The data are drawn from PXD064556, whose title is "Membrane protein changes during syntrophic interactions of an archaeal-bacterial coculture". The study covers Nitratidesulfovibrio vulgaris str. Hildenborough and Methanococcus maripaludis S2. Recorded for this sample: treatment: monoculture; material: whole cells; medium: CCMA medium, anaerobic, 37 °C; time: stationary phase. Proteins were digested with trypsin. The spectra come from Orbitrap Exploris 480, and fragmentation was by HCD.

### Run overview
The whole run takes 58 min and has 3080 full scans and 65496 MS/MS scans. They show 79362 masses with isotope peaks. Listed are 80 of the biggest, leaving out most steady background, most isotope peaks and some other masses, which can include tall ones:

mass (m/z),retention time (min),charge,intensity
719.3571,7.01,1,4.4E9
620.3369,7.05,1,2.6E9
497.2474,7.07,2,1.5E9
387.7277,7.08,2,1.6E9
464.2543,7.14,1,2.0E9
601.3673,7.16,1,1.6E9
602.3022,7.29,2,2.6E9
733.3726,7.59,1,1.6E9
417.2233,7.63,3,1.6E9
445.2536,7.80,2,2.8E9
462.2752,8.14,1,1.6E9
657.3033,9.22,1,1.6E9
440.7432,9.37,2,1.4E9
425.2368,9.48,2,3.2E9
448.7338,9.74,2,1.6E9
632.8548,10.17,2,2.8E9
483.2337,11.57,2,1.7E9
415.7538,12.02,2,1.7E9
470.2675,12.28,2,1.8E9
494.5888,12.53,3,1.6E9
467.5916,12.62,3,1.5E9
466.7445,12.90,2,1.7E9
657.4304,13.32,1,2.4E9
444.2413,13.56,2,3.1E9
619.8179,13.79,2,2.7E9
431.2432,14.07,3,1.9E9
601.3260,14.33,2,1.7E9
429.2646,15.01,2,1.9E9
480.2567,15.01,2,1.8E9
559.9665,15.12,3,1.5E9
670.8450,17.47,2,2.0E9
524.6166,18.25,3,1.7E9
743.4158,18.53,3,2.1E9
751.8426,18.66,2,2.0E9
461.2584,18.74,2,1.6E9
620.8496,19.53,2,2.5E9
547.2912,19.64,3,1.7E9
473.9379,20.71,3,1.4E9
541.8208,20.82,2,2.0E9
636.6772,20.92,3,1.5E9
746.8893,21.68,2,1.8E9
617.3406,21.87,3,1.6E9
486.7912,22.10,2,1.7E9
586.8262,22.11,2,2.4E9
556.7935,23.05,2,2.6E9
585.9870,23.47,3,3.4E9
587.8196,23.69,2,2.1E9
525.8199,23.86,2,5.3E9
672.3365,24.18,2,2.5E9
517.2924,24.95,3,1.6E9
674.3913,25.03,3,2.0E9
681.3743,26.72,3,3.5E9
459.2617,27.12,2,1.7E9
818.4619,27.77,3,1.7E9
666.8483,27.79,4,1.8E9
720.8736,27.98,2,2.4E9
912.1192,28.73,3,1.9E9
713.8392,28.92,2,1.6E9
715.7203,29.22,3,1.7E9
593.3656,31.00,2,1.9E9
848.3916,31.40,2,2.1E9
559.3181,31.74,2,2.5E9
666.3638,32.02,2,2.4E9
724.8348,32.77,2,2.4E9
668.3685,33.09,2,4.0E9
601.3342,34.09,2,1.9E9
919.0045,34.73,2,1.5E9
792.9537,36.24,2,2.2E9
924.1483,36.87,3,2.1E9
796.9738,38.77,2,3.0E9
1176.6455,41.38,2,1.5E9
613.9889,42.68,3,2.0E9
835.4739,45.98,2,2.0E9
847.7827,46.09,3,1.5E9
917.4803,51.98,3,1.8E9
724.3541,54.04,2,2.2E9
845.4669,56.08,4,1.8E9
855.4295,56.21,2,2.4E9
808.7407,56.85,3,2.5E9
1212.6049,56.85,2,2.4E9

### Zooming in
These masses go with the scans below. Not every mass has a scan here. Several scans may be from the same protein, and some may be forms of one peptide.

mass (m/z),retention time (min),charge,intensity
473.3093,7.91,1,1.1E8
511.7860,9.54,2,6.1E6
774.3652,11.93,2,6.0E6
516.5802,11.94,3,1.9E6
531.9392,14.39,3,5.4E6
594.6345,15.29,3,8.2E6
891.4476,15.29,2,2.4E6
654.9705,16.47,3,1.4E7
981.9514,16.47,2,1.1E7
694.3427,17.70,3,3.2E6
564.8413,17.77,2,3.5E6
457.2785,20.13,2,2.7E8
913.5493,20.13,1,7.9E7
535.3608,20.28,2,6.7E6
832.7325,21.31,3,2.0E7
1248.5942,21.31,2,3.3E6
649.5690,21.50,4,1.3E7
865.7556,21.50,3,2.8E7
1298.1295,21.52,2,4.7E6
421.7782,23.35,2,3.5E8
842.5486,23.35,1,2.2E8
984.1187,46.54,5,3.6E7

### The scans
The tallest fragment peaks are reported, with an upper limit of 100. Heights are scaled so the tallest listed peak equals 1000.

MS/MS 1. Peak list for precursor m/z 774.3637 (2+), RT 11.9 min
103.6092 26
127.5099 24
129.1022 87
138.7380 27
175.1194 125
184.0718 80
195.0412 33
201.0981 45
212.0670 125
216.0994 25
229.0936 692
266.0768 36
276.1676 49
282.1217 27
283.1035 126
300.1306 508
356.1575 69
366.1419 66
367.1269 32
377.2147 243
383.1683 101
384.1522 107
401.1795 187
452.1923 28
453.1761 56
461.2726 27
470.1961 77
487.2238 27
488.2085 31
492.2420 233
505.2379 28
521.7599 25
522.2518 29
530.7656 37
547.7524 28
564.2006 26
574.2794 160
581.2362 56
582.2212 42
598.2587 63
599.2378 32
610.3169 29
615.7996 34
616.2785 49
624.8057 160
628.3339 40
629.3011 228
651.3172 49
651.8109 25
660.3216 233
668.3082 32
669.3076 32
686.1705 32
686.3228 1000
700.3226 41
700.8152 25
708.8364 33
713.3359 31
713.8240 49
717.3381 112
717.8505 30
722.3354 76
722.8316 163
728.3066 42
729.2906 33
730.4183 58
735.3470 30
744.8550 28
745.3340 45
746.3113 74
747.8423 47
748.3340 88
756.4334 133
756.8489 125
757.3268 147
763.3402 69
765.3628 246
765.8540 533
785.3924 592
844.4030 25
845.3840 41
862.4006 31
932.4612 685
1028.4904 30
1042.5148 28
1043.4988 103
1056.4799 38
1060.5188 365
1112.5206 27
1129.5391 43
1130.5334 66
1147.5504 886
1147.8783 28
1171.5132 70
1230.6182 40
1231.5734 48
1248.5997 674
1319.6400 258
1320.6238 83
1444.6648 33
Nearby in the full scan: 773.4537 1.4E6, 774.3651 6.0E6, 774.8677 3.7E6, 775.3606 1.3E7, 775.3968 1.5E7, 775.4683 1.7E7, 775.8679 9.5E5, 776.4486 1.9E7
Matched peaks:
175.12  y1
276.17  y2
377.21  y3
492.24  y4
629.30  y5
686.32  y6
785.39  y7
932.46  y8
1060.52  y9
530.77  y9²⁺
1147.55  y10
574.28  y10²⁺
1248.60  y11
624.81  y11²⁺
1319.64  y12
660.32  y12²⁺
717.34  y13²⁺
229.09  b2
300.13  b3
401.18  b4
488.21  b5
763.34  b7
862.40  b8
1056.48  b10
1171.51  b11
668.31  y6-H2O
1042.51  y9-H2O
1043.50  y9-NH3
521.76  y9-H2O²⁺
522.25  y9-NH3²⁺
1129.54  y10-H2O
1130.53  y10-NH3
1231.57  y11-NH3
615.80  y11-H2O²⁺
651.32  y12-H2O²⁺
651.81  y12-NH3²⁺
708.84  y13-NH3²⁺
212.07  b2-NH3
282.12  b3-H2O
283.10  b3-NH3
383.17  b4-H2O
384.15  b4-NH3
470.20  b5-H2O
598.26  b6-H2O
599.24  b6-NH3
745.33  b7-H2O
746.31  b7-NH3
844.40  b8-H2O
845.38  b8-NH3
201.10  a2
735.35  a7
1028.49  a10
765.36  p-H2O²⁺
765.85  p-NH3²⁺
216.10  internal-SQ
Possible sequences:
1. NNATSQFVGHDTTR (confident, 99%)

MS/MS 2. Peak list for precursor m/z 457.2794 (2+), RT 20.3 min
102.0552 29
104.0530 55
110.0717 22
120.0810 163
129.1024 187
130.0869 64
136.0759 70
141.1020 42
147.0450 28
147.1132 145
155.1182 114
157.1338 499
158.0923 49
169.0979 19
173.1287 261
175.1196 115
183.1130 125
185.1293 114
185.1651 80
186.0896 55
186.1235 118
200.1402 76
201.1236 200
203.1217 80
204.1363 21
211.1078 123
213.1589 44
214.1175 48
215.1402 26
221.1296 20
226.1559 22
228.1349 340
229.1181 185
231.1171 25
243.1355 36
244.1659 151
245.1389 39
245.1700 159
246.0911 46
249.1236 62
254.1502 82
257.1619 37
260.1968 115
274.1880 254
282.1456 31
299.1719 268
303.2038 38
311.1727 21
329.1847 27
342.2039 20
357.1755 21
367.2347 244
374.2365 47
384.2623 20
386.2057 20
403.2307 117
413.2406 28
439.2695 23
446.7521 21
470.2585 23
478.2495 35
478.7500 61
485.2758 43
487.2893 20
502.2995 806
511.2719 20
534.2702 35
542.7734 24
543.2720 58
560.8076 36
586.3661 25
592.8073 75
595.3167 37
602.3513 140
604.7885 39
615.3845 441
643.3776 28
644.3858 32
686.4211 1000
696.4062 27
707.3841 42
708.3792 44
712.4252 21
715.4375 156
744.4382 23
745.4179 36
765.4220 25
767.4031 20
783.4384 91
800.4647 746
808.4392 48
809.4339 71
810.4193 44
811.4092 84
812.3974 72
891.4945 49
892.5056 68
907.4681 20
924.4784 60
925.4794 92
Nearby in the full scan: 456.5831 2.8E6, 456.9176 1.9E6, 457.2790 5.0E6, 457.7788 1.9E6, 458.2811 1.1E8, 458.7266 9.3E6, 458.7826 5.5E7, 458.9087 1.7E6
Matched peaks:
175.12  y1
274.19  y2
403.23  y3
502.30  y4
615.38  y5
686.42  y6
800.46  y7
228.13  b2
299.17  b3
158.09  y1-NH3
257.16  y2-NH3
386.21  y3-NH3
485.28  y4-NH3
783.44  y7-NH3
211.11  b2-NH3
282.15  b3-NH3
200.14  a2
157.13  internal-AI-CO
185.13  internal-AI
185.17  internal-IV-CO
186.09  internal-NA
201.12  internal-VE-CO
213.16  internal-IV
229.12  internal-VE
342.20  internal-IVE
413.24  internal-AIVE
102.06  imm E
Possible sequences:
1. INAIVEVR (confident, 99%)

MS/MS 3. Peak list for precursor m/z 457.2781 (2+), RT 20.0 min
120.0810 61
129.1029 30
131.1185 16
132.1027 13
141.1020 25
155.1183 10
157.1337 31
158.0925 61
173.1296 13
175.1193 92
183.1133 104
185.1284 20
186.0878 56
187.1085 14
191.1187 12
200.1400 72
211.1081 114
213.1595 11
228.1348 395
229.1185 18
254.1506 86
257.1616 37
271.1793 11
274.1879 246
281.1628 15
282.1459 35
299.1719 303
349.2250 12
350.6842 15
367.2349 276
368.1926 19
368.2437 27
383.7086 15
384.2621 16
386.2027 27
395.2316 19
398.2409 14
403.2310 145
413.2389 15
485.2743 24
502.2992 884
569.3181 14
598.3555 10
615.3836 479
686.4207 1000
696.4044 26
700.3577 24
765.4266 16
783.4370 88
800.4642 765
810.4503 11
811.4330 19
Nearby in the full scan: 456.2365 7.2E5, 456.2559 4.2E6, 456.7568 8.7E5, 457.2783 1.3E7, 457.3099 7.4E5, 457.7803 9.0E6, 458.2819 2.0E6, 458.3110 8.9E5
Same precursor as scan 2 and at about the same time. Recurring here: scan 2's b3, y1, y2, y3, y4, y5, y6 and y7.
Matched peaks:
175.12  y1
274.19  y2
403.23  y3
502.30  y4
615.38  y5
686.42  y6
800.46  y7
228.13  b2
299.17  b3
158.09  y1-NH3
257.16  y2-NH3
386.20  y3-NH3
485.27  y4-NH3
598.36  y5-NH3
783.44  y7-NH3
211.11  b2-NH3
281.16  b3-H2O
282.15  b3-NH3
395.23  b4-NH3
200.14  a2
271.18  a3
157.13  internal-AI-CO
185.13  internal-AI
186.09  internal-NA
213.16  internal-IV
229.12  internal-VE
398.24  internal-NAIV
413.24  internal-AIVE
Possible sequences:
1. INAIVEVR (confident, 99%)

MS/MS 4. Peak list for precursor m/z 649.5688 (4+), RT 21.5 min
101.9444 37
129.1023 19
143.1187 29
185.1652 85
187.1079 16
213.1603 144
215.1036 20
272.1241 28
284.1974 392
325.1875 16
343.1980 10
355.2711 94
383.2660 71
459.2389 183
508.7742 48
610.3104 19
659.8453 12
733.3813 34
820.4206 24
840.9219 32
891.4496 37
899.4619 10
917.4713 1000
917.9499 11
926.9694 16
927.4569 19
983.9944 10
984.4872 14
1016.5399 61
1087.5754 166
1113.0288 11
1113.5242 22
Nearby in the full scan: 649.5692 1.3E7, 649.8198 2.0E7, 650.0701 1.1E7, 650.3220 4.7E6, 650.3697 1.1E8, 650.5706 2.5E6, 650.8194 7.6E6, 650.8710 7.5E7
Matched peaks:
610.31  y10²⁺
659.85  y11²⁺
733.38  y12²⁺
840.92  y14²⁺
891.45  y15²⁺
926.97  y16²⁺
983.99  y17²⁺
1113.03  y20²⁺
215.10  b2
272.12  b3
129.10  y1-H2O
187.11  a2
1113.52  y20²⁺+i
Possible sequences:
1. VDGVSGNNATSQFVGHDTTREYLK (probable, 90%)
Probably co-isolated: VLAVPSNTTIER/2 at m/z 650.37, with b2 213.16, b3 284.20, b4 383.27, y7 820.42, y8 917.47, y9 1016.54, y10 1087.58

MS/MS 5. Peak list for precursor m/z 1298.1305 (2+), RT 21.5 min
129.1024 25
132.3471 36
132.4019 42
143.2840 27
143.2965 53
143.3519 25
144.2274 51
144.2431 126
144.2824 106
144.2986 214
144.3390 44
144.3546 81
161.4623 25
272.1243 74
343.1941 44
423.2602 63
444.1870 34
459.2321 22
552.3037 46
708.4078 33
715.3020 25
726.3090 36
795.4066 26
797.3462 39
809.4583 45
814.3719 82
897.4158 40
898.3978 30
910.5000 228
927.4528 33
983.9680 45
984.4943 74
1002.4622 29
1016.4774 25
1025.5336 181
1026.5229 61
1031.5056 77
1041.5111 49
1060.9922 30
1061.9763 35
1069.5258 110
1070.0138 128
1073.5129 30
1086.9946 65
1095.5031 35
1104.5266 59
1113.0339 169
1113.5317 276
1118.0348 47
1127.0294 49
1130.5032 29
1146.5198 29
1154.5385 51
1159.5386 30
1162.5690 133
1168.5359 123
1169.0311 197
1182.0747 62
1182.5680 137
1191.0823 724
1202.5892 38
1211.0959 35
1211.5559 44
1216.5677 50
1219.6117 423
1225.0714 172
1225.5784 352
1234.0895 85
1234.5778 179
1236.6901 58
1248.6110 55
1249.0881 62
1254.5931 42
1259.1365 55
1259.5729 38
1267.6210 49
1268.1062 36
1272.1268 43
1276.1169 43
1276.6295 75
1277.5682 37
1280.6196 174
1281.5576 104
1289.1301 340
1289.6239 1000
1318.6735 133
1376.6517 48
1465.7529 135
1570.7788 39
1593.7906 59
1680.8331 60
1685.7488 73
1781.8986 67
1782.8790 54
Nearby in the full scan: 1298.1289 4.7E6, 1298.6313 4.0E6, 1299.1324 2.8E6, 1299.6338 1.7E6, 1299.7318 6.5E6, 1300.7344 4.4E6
Matched peaks:
423.26  y3
552.30  y4
708.41  y5
809.46  y6
910.50  y7
1025.53  y8
1162.57  y9
1219.61  y10
1318.67  y11
1465.75  y12
1593.79  y13
1680.83  y14
1781.90  y15
983.97  y17²⁺
1069.53  y19²⁺
1113.03  y20²⁺
1191.08  y22²⁺
1248.61  y23²⁺
272.12  b3
814.37  b9
1002.46  b11
1130.50  b12
1277.57  b13
1376.65  b14
1685.75  b17
1086.99  b21²⁺
1168.54  b22²⁺
1225.07  b23²⁺
129.10  y1-H2O
1202.59  y10-NH3
1060.99  y19-NH3²⁺
1104.53  y20-NH3²⁺
1182.07  y22-H2O²⁺
1182.57  y22-NH3²⁺
726.31  b8-NH3
797.35  b9-NH3
897.42  b10-H2O
898.40  b10-NH3
1259.57  b13-H2O
1159.54  b22-H2O²⁺
1216.57  b23-NH3²⁺
1289.13  p-H2O²⁺
1289.62  p-NH3²⁺
1113.53  y20²⁺+i
1169.03  b22²⁺+i
1225.58  b23²⁺+i
Possible sequences:
1. VDGVSGNNATSQFVGHDTTREYLK (confident, 99%)

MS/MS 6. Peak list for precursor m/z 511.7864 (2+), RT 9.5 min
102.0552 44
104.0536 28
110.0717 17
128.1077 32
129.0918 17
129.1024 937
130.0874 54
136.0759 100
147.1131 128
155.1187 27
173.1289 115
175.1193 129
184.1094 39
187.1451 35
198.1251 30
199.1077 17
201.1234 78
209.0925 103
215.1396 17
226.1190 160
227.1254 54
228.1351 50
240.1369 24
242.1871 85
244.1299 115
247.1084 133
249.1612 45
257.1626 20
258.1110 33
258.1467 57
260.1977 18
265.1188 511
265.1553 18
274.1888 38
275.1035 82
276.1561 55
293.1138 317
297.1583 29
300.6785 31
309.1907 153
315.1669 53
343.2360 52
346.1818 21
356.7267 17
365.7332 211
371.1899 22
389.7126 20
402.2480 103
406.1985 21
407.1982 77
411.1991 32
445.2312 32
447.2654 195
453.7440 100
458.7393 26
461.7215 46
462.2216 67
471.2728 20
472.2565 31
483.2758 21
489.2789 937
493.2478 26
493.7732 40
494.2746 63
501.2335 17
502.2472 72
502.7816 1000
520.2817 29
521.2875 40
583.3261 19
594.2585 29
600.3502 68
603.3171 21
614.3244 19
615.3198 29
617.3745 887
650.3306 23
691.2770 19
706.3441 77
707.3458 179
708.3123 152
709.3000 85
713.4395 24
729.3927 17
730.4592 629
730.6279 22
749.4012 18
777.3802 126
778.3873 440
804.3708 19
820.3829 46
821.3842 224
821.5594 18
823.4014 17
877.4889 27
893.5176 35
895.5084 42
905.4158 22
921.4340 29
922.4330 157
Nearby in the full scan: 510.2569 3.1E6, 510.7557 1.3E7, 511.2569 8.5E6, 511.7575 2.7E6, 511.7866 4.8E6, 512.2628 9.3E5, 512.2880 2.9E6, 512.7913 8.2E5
Matched peaks:
175.12  y1
274.19  y2
402.25  y3
489.28  y4
617.37  y5
309.19  y5²⁺
730.46  y6
365.73  y6²⁺
893.52  y7
447.27  y7²⁺
293.11  b2
406.20  b3
257.16  y2-NH3
471.27  y4-H2O
472.26  y4-NH3
600.35  y5-NH3
300.68  y5-NH3²⁺
713.44  y6-NH3
356.73  y6-H2O²⁺
275.10  b2-H2O
603.32  b5-H2O
102.06  a1
265.12  a2
502.78  p-H2O²⁺
228.14  internal-QV
242.19  internal-LK
136.08  imm Y
Possible sequences:
1. EYLKSQVR (confident, 99%)
Probably co-isolated: DKAGEIMEK/2 at m/z 510.76, with y1 147.11, b2 244.13, y2 276.16, b3 315.17, y3 407.20, b5 501.23, y4 520.28, y6 706.34, y7 777.38

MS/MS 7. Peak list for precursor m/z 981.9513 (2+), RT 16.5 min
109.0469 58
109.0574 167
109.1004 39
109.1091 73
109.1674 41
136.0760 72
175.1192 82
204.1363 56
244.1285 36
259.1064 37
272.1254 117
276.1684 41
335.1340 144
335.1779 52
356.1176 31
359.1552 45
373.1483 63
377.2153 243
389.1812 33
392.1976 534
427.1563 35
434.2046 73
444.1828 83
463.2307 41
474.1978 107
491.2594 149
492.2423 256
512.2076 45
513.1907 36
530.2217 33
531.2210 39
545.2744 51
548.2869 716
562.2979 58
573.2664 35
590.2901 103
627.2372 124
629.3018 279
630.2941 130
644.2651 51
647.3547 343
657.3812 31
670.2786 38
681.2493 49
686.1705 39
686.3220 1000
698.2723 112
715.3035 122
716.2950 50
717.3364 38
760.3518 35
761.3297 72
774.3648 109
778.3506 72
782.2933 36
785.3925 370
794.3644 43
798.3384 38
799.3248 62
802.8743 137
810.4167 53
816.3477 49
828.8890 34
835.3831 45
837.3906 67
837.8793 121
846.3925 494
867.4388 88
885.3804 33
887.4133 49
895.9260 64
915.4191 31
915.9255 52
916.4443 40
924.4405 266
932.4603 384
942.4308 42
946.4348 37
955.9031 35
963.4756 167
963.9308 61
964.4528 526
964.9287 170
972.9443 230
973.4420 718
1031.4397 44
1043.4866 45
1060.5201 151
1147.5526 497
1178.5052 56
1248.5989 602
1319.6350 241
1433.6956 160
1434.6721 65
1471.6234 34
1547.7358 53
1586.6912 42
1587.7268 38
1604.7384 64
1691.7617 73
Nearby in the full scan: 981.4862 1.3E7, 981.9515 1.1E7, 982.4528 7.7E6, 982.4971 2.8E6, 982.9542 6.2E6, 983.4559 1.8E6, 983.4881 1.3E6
Against scan 1, the neutral mass is about 415.18 Da heavier. The peaks in common include that scan's y6, y7, y8, y9, y10, y11, y12 and y13²⁺. Shifted by that mass: that scan's b2 to 644.27 (b7 here), b3 to 715.30 (b8 here), b4 to 816.35 (b9 here), b7 to 1178.51 (b12 here), b11 to 1586.69 (b16 here).
Matched peaks:
175.12  y1
276.17  y2
377.22  y3
492.24  y4
629.30  y5
686.32  y6
785.39  y7
932.46  y8
1060.52  y9
1147.55  y10
1248.60  y11
1319.64  y12
717.34  y13²⁺
1547.74  y14
774.36  y14²⁺
1604.74  y15
802.87  y15²⁺
846.39  y16²⁺
895.93  y17²⁺
924.44  y18²⁺
272.13  b3
359.16  b4
530.22  b6
644.27  b7
715.30  b8
816.35  b9
1031.44  b11
1178.51  b12
1586.69  b16
1043.49  y9-NH3
1587.73  y15-NH3
794.36  y15-NH3²⁺
837.39  y16-H2O²⁺
837.88  y16-NH3²⁺
887.41  y17-NH3²⁺
915.93  y18-NH3²⁺
512.21  b6-H2O
513.19  b6-NH3
627.24  b7-NH3
698.27  b8-NH3
798.34  b9-H2O
799.32  b9-NH3
244.13  a3
972.94  p-H2O²⁺
973.44  p-NH3²⁺
259.11  internal-SGN
373.15  internal-SGNN
Possible sequences:
1. DGVSGNNATSQFVGHDTTR (confident, 99%)

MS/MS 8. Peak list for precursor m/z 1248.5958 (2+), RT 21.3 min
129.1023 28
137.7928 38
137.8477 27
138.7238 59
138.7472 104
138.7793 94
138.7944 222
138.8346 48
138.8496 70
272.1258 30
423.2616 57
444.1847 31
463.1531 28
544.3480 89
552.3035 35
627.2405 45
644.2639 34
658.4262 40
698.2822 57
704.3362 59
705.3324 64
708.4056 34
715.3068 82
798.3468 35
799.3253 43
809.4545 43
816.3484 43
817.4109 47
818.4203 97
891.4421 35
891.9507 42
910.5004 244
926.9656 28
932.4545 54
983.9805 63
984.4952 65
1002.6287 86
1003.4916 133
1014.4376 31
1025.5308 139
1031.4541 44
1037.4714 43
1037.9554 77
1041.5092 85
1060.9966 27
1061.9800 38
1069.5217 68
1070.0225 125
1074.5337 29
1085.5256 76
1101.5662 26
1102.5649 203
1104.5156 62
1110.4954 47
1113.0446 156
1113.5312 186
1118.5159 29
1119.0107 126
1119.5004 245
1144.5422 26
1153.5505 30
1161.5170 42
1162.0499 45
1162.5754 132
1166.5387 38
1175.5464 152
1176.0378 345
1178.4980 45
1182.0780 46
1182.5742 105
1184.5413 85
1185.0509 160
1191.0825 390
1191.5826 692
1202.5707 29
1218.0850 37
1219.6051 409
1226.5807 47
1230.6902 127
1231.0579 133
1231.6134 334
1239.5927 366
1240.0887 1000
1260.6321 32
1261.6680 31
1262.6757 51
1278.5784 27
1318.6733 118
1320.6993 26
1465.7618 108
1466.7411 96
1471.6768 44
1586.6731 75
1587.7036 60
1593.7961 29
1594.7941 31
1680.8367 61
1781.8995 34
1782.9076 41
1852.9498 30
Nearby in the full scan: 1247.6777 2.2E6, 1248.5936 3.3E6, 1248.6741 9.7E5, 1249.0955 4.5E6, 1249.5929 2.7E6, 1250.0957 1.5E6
Against scan 4, the neutral mass is about 99.07 Da lighter. Shared peaks include scan 4's y15²⁺, y16²⁺, y17²⁺ and y20²⁺.
Matched peaks:
423.26  y3
552.30  y4
708.41  y5
809.45  y6
910.50  y7
1025.53  y8
1162.58  y9
1219.61  y10
1318.67  y11
1465.76  y12
1593.80  y13
1680.84  y14
1781.90  y15
891.44  y15²⁺
1852.95  y16
926.97  y16²⁺
983.98  y17²⁺
1069.52  y19²⁺
1113.04  y20²⁺
1191.08  y22²⁺
272.13  b3
644.26  b7
715.31  b8
816.35  b9
1031.45  b11
1178.50  b12
1471.68  b15
1586.67  b16
1037.47  b20²⁺
1119.01  b21²⁺
1175.55  b22²⁺
129.10  y1-H2O
1202.57  y10-NH3
1061.00  y19-NH3²⁺
1104.52  y20-NH3²⁺
1153.55  y21-H2O²⁺
1182.08  y22-H2O²⁺
1182.57  y22-NH3²⁺
627.24  b7-NH3
698.28  b8-NH3
798.35  b9-H2O
799.33  b9-NH3
1110.50  b21-NH3²⁺
1166.54  b22-H2O²⁺
1239.59  p-H2O²⁺
1240.09  p-NH3²⁺
891.95  y15²⁺+i
1070.02  y19²⁺+i
1176.04  b22²⁺+i
1191.58  y22²⁺+i
1594.79  y13+i
1782.91  y15+i
Possible sequences:
1. DGVSGNNATSQFVGHDTTREYLK (confident, 99%)

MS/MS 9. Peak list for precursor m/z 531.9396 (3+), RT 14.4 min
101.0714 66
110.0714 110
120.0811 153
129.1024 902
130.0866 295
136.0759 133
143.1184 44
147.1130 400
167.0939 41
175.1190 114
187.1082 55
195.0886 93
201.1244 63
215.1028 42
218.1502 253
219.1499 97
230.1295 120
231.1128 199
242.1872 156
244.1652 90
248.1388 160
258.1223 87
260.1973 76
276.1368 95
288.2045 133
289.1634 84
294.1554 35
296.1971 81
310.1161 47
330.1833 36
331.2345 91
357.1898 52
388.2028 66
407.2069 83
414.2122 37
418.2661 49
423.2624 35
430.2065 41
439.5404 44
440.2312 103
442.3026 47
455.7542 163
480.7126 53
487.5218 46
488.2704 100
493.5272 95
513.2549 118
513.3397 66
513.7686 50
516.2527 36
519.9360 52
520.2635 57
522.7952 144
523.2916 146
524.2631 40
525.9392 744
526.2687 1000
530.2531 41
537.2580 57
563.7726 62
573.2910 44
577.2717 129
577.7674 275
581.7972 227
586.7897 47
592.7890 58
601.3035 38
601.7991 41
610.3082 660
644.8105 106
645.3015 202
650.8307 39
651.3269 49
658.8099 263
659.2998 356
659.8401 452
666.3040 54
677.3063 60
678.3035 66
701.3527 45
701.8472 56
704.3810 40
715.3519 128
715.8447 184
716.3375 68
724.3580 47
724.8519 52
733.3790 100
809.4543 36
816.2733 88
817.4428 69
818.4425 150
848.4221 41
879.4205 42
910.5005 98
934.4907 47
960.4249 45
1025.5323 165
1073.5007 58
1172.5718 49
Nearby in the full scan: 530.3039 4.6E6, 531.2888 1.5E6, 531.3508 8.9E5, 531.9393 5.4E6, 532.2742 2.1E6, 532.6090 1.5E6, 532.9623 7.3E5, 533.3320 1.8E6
Against scan 8, this peptide measures about 902.38 Da lighter. Shared peaks include that scan's y3, y6, y7 and y8. Shifted by that mass, divided by the ion's charge: scan 8's b22²⁺ to 724.36 (b12²⁺ here), y9 to 260.20 (y2 here).
Matched peaks:
147.11  y1
260.20  y2
423.26  y3
809.45  y6
910.50  y7
455.75  y7²⁺
1025.53  y8
581.80  y9²⁺
610.31  y10²⁺
407.21  y10³⁺
659.84  y11²⁺
440.23  y11³⁺
733.38  y12²⁺
276.14  b2
724.36  b12²⁺
129.10  y1-H2O
130.09  y1-NH3
242.19  y2-H2O
601.30  y10-H2O²⁺
601.80  y10-NH3²⁺
650.83  y11-H2O²⁺
651.33  y11-NH3²⁺
258.12  b2-H2O
357.19  b3-H2O
414.21  b4-H2O
666.30  b6-H2O
577.27  b10-H2O²⁺
577.77  b10-NH3²⁺
658.81  b11-H2O²⁺
659.30  b11-NH3²⁺
715.35  b12-H2O²⁺
715.84  b12-NH3²⁺
101.07  a1
248.14  a2
525.94  p-H2O³⁺
526.27  p-NH3³⁺
167.09  internal-GH-CO
195.09  internal-GH
294.16  internal-VGH
310.12  internal-GHD
110.07  imm H
120.08  imm F
136.08  imm Y
Possible sequences:
1. QFVGHDTTREYLK (confident, 99%)

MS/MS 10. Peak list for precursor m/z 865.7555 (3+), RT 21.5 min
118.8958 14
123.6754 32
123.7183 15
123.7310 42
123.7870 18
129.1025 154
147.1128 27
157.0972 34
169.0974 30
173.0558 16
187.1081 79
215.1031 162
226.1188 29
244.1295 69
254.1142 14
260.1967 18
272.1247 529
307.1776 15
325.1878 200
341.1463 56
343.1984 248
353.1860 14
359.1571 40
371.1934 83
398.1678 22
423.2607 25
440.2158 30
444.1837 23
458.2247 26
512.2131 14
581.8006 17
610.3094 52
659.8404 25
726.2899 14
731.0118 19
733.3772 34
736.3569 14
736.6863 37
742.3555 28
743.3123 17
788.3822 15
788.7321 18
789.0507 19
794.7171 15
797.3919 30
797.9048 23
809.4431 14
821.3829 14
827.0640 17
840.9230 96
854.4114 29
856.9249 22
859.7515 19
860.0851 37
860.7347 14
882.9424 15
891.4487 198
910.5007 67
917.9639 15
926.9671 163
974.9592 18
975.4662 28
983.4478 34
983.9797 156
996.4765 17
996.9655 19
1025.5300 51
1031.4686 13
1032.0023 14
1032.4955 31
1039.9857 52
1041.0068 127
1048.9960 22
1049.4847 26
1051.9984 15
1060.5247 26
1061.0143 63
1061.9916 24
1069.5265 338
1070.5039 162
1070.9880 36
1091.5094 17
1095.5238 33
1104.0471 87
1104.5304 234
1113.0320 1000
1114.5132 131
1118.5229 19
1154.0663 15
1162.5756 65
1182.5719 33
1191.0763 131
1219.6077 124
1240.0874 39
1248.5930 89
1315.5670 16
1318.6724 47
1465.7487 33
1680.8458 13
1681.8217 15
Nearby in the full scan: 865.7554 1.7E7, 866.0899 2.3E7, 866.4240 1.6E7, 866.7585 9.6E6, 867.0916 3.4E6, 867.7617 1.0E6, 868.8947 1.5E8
The same neutral mass as scan 4, at another charge and at about the same time. Recurring here: that scan's y10²⁺, y11²⁺, y12²⁺, y14²⁺, y15²⁺, y16²⁺, y17²⁺ and y20²⁺.
Matched peaks:
147.11  y1
260.20  y2
423.26  y3
809.44  y6
910.50  y7
1025.53  y8
1162.58  y9
581.80  y9²⁺
1219.61  y10
610.31  y10²⁺
1318.67  y11
659.84  y11²⁺
1465.75  y12
733.38  y12²⁺
1680.85  y14
840.92  y14²⁺
891.45  y15²⁺
926.97  y16²⁺
983.98  y17²⁺
1041.01  y18²⁺
1069.53  y19²⁺
1113.03  y20²⁺
1191.08  y22²⁺
1248.59  y23²⁺
215.10  b2
272.12  b3
371.19  b4
458.22  b5
129.10  y1-H2O
882.94  y15-NH3²⁺
917.96  y16-H2O²⁺
975.47  y17-NH3²⁺
1032.00  y18-H2O²⁺
1032.50  y18-NH3²⁺
1060.52  y19-H2O²⁺
1061.01  y19-NH3²⁺
1104.53  y20-NH3²⁺
1154.07  y21-NH3²⁺
1182.57  y22-NH3²⁺
1240.09  y23-NH3²⁺
254.11  b3-H2O
353.19  b4-H2O
440.22  b5-H2O
187.11  a2
244.13  a3
343.20  a4
859.75  p-H2O³⁺
860.09  p-NH3³⁺
157.10  internal-GV
173.06  internal-DG
359.16  internal-DGVS
Possible sequences:
1. VDGVSGNNATSQFVGHDTTREYLK (confident, 99%)

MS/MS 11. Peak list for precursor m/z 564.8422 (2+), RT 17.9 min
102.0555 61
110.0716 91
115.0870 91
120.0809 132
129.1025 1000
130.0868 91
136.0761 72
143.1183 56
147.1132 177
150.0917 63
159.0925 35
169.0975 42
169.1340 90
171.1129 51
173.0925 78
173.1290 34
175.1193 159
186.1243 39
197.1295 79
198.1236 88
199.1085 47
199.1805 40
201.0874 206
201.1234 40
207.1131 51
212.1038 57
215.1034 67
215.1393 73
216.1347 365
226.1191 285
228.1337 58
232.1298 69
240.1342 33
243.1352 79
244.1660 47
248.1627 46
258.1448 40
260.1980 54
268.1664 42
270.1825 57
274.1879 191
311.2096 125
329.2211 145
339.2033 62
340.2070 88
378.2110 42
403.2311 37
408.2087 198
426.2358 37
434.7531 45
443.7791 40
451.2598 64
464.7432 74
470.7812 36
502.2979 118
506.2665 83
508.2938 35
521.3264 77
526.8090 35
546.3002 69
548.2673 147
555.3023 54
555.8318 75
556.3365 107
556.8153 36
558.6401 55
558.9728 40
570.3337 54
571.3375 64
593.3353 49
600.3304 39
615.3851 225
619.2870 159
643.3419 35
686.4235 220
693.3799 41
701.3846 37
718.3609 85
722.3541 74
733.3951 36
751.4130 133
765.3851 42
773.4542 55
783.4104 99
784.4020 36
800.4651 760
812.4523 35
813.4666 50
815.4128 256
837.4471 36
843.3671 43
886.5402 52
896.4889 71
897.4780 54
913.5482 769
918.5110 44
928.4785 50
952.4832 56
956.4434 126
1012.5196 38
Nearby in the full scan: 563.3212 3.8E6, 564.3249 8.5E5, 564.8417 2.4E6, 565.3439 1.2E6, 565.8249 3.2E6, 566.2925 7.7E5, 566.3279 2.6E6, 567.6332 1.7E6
Against scan 2, the neutral mass is about 215.13 Da heavier. The peaks in common include that scan's y1, y2, y3, y4, y5, y6 and y7.
Matched peaks:
175.12  y1
274.19  y2
403.23  y3
502.30  y4
615.39  y5
686.42  y6
800.47  y7
913.55  y8
521.33  y9²⁺
216.13  b2
329.22  b3
198.12  b2-H2O
199.11  b2-NH3
311.21  b3-H2O
426.24  b4-NH3
555.83  p-H2O²⁺
102.06  imm E
Possible sequences:
1. SKINAIVEVR (confident, 99%)

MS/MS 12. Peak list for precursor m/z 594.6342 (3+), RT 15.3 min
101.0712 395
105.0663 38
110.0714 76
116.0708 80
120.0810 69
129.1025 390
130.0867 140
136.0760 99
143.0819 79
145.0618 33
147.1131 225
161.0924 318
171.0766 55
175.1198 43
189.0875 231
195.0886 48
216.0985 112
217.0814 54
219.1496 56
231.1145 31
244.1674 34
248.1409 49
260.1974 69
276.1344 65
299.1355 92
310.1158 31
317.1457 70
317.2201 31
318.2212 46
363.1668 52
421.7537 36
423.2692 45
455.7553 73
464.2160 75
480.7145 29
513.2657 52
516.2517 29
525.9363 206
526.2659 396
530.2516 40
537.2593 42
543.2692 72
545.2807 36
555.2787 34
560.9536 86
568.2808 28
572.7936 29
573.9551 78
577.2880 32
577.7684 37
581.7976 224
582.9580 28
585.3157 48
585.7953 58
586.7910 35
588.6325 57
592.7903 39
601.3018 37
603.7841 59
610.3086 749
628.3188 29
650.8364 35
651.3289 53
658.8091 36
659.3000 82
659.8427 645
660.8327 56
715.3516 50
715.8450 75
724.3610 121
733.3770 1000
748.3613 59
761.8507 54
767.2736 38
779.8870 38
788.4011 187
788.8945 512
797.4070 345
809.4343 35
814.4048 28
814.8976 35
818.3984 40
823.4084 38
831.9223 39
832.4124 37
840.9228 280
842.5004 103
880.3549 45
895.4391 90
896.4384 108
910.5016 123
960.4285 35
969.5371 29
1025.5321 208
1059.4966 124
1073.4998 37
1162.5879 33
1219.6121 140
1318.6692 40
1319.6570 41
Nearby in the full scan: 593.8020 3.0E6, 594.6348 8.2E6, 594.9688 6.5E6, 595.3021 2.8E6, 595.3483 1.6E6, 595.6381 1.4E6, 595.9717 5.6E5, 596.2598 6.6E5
Compared with scan 9, this peptide measures about 188.08 Da heavier. Recurring here: scan 9's y2, y7, y7²⁺, y8, y9²⁺, y10²⁺, y11²⁺ and y12²⁺. Shifted by that mass, divided by the ion's charge: scan 9's b2 to 464.22 (b4 here), b12²⁺ to 818.40 (b14²⁺ here).
Matched peaks:
147.11  y1
260.20  y2
910.50  y7
455.76  y7²⁺
1025.53  y8
513.27  y8²⁺
1162.59  y9
581.80  y9²⁺
1219.61  y10
610.31  y10²⁺
1318.67  y11
659.84  y11²⁺
733.38  y12²⁺
797.41  y13²⁺
840.92  y14²⁺
560.95  y14³⁺
189.09  b2
317.15  b3
464.22  b4
761.85  b13²⁺
818.40  b14²⁺
129.10  y1-H2O
130.09  y1-NH3
572.79  y9-H2O²⁺
601.30  y10-H2O²⁺
650.84  y11-H2O²⁺
651.33  y11-NH3²⁺
788.40  y13-H2O²⁺
788.89  y13-NH3²⁺
831.92  y14-H2O²⁺
832.41  y14-NH3²⁺
171.08  b2-H2O
299.14  b3-H2O
161.09  a2
588.63  p-H2O³⁺
195.09  internal-GH
216.10  internal-SQ
217.08  internal-DT
248.14  internal-QF-CO
276.13  internal-QF
310.12  internal-GHD
363.17  internal-SQF
101.07  imm Q
110.07  imm H
120.08  imm F
136.08  imm Y
Possible sequences:
1. TSQFVGHDTTREYLK (confident, 99%)

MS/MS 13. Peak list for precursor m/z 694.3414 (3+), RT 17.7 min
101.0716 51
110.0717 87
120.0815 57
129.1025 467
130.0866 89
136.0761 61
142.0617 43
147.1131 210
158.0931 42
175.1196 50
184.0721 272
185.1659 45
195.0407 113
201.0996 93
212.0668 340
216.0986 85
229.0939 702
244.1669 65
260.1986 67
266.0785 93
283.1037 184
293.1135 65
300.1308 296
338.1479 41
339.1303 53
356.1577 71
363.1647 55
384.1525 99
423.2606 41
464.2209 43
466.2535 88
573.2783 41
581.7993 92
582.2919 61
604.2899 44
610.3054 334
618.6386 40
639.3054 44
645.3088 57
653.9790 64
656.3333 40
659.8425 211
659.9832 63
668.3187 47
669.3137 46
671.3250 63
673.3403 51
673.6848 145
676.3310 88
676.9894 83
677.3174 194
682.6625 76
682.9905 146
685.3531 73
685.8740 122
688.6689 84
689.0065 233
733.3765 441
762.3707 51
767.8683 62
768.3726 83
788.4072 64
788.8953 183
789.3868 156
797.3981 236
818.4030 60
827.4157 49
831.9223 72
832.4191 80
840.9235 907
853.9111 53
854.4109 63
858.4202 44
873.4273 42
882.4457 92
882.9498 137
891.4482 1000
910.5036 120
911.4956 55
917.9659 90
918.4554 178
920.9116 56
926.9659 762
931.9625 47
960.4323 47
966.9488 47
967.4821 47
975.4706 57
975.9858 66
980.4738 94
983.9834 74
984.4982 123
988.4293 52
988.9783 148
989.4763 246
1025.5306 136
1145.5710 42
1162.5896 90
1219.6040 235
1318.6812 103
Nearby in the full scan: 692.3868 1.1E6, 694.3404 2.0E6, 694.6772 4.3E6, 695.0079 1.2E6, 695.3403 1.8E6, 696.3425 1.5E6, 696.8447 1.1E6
Relative to scan 12, the neutral mass is about 299.12 Da heavier. The peaks in common include scan 12's y9, y9²⁺, y10, y10²⁺, y11, y11²⁺, y12²⁺ and y14²⁺.
Matched peaks:
147.11  y1
260.20  y2
423.26  y3
910.50  y7
1025.53  y8
1162.59  y9
581.80  y9²⁺
1219.60  y10
610.31  y10²⁺
1318.68  y11
659.84  y11²⁺
733.38  y12²⁺
840.92  y14²⁺
891.45  y15²⁺
926.97  y16²⁺
983.98  y17²⁺
229.09  b2
300.13  b3
129.10  y1-H2O
130.09  y1-NH3
1145.57  y9-NH3
573.28  y9-NH3²⁺
788.41  y13-H2O²⁺
788.90  y13-NH3²⁺
831.92  y14-H2O²⁺
832.42  y14-NH3²⁺
882.45  y15-H2O²⁺
917.97  y16-H2O²⁺
918.46  y16-NH3²⁺
975.47  y17-NH3²⁺
212.07  b2-NH3
283.10  b3-NH3
384.15  b4-NH3
201.10  a2
688.67  p-NH3³⁺
216.10  internal-SQ
293.11  internal-EY
363.16  internal-SQF
101.07  imm Q
110.07  imm H
120.08  imm F
136.08  imm Y
882.95  y15-H2O²⁺+i
Possible sequences:
1. NNATSQFVGHDTTREYLK (confident, 99%)

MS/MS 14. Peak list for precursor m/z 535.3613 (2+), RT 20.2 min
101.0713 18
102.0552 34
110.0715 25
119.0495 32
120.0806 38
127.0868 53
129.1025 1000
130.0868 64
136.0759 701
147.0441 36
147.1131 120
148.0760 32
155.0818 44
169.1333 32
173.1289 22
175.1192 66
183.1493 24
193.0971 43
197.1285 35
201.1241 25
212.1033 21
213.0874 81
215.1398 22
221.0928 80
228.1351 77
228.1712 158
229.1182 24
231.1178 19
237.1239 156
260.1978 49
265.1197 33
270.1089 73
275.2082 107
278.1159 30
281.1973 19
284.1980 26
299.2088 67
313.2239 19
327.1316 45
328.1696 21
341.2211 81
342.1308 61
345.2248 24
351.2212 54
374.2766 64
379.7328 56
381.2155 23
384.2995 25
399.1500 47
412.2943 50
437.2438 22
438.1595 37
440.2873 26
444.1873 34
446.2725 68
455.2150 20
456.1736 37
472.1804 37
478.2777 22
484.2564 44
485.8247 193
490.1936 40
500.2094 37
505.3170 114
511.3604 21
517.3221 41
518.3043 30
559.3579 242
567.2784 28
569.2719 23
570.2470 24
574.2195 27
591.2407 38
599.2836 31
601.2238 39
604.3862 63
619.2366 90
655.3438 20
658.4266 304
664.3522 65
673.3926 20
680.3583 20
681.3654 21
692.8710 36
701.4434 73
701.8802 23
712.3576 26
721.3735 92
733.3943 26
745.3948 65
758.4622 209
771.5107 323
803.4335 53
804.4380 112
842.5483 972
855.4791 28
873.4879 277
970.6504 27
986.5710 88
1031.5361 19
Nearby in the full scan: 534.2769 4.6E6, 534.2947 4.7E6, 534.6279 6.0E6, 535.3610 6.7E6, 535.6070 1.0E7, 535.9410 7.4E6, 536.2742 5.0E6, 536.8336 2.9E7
Matched peaks:
175.12  y1
345.22  y3
446.27  y4
559.36  y5
658.43  y6
771.51  y7
842.55  y8
970.65  y9
485.82  y9²⁺
228.17  b2
299.21  b3
412.29  b4
511.36  b5
281.20  b3-H2O
384.30  a4
284.20  internal-ALV
313.22  internal-KAL
Possible sequences:
1. VKALVLTAVR (confident, 99%)
Probably co-isolated: ISKDKTFTIADYAK/3 at m/z 534.29, with y1 147.11, b2 201.12, y3 381.22, y5 567.28, b6 673.39, y6 680.36

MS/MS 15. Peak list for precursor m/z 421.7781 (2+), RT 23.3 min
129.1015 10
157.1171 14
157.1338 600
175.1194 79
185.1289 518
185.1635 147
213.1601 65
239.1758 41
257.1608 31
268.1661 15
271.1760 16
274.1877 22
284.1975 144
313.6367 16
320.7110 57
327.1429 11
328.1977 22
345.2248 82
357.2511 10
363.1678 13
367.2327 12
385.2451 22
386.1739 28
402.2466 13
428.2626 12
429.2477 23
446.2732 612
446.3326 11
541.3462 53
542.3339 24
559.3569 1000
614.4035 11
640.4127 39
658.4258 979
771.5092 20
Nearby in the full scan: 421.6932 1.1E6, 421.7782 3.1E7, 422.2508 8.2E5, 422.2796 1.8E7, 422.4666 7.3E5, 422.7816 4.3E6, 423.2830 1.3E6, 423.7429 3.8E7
Relative to scan 14, this peptide measures about 227.17 Da lighter. Recurring here: that scan's y1, y3, y4, y5, y6 and y7. Shifted by that mass: scan 14's b4 to 185.13 (b2 here), b5 to 284.20 (b3 here).
Matched peaks:
175.12  y1
274.19  y2
345.22  y3
446.27  y4
559.36  y5
658.43  y6
771.51  y7
185.13  b2
284.20  b3
257.16  y2-NH3
328.20  y3-NH3
428.26  y4-H2O
429.25  y4-NH3
541.35  y5-H2O
542.33  y5-NH3
271.18  y5-H2O²⁺
640.41  y6-H2O
320.71  y6-H2O²⁺
157.13  a2
185.16  internal-LV-CO
213.16  internal-LV
385.25  internal-VLTA
Possible sequences:
1. ALVLTAVR (confident, 99%)

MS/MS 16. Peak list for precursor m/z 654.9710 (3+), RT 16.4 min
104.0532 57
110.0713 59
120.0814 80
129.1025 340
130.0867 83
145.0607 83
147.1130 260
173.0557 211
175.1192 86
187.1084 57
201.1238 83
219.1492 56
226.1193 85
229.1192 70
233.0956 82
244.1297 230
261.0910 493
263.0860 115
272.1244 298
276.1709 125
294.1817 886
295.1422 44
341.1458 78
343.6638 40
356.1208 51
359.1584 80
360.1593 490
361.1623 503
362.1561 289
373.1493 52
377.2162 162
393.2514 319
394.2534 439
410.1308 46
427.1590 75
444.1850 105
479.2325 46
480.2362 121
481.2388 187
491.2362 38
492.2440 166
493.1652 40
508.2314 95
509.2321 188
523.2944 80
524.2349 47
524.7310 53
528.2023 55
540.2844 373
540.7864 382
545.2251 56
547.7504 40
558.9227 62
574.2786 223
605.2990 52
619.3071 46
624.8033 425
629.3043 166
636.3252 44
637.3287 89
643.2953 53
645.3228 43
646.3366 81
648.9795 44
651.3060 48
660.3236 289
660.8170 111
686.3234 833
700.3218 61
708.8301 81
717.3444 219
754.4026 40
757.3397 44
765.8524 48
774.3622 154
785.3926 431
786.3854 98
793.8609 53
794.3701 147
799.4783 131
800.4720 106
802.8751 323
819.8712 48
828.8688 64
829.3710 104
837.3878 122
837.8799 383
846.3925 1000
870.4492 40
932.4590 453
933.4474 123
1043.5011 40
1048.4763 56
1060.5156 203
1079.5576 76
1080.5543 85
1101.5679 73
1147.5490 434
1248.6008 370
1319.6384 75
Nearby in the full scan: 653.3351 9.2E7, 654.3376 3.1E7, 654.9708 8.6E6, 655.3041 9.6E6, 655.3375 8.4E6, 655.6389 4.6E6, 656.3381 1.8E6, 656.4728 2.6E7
Same neutral mass as scan 7, in a different charge state and at about the same time. The peaks in common include scan 7's y9, y10, y11, y12, y13²⁺, y14²⁺, y15²⁺ and y16²⁺.
Matched peaks:
175.12  y1
276.17  y2
377.22  y3
492.24  y4
629.30  y5
686.32  y6
343.66  y6²⁺
785.39  y7
932.46  y8
1060.52  y9
1147.55  y10
574.28  y10²⁺
1248.60  y11
624.80  y11²⁺
1319.64  y12
660.32  y12²⁺
717.34  y13²⁺
774.36  y14²⁺
802.88  y15²⁺
846.39  y16²⁺
173.06  b2
272.12  b3
359.16  b4
1043.50  y9-NH3
708.83  y13-NH3²⁺
765.85  y14-NH3²⁺
794.37  y15-NH3²⁺
837.39  y16-H2O²⁺
837.88  y16-NH3²⁺
341.15  b4-H2O
145.06  a2
244.13  a3
187.11  internal-VS
373.15  internal-SGNN
110.07  imm H
120.08  imm F
Possible sequences:
1. DGVSGNNATSQFVGHDTTR (confident, 99%)

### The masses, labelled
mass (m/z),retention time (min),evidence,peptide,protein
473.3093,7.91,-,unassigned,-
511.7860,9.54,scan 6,EYLKSQVR,rps3ae
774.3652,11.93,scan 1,NNATSQFVGHDTTR,rps3ae
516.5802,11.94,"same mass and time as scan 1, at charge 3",NNATSQFVGHDTTR,rps3ae
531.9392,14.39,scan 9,QFVGHDTTREYLK,rps3ae
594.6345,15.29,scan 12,TSQFVGHDTTREYLK,rps3ae
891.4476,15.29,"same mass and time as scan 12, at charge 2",TSQFVGHDTTREYLK,rps3ae
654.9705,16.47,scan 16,DGVSGNNATSQFVGHDTTR,rps3ae
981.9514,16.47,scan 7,DGVSGNNATSQFVGHDTTR,rps3ae
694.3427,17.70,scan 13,NNATSQFVGHDTTREYLK,rps3ae
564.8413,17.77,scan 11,SKINAIVEVR,rps3ae
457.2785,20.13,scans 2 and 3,INAIVEVR,rps3ae
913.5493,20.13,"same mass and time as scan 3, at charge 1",INAIVEVR,rps3ae
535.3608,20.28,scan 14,VKALVLTAVR,rps3ae
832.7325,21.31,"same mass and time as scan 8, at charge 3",DGVSGNNATSQFVGHDTTREYLK,rps3ae
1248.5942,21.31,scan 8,DGVSGNNATSQFVGHDTTREYLK,rps3ae
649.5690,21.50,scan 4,VDGVSGNNATSQFVGHDTTREYLK,rps3ae
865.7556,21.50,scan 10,VDGVSGNNATSQFVGHDTTREYLK,rps3ae
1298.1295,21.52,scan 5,VDGVSGNNATSQFVGHDTTREYLK,rps3ae
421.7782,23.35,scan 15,ALVLTAVR,rps3ae
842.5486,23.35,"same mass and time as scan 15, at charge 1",ALVLTAVR,rps3ae
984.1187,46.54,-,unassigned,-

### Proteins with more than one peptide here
- Scans 1, 2, 3, 4, 5, 6, 7, 8, 9, 10, 11, 12, 13, 14, 15 and 16: 12 peptides of Small ribosomal subunit protein eS1 (rps3ae, Q6LZG0). These scans cover residues 76-103, 107-116 and 125-134 of its 225 residues.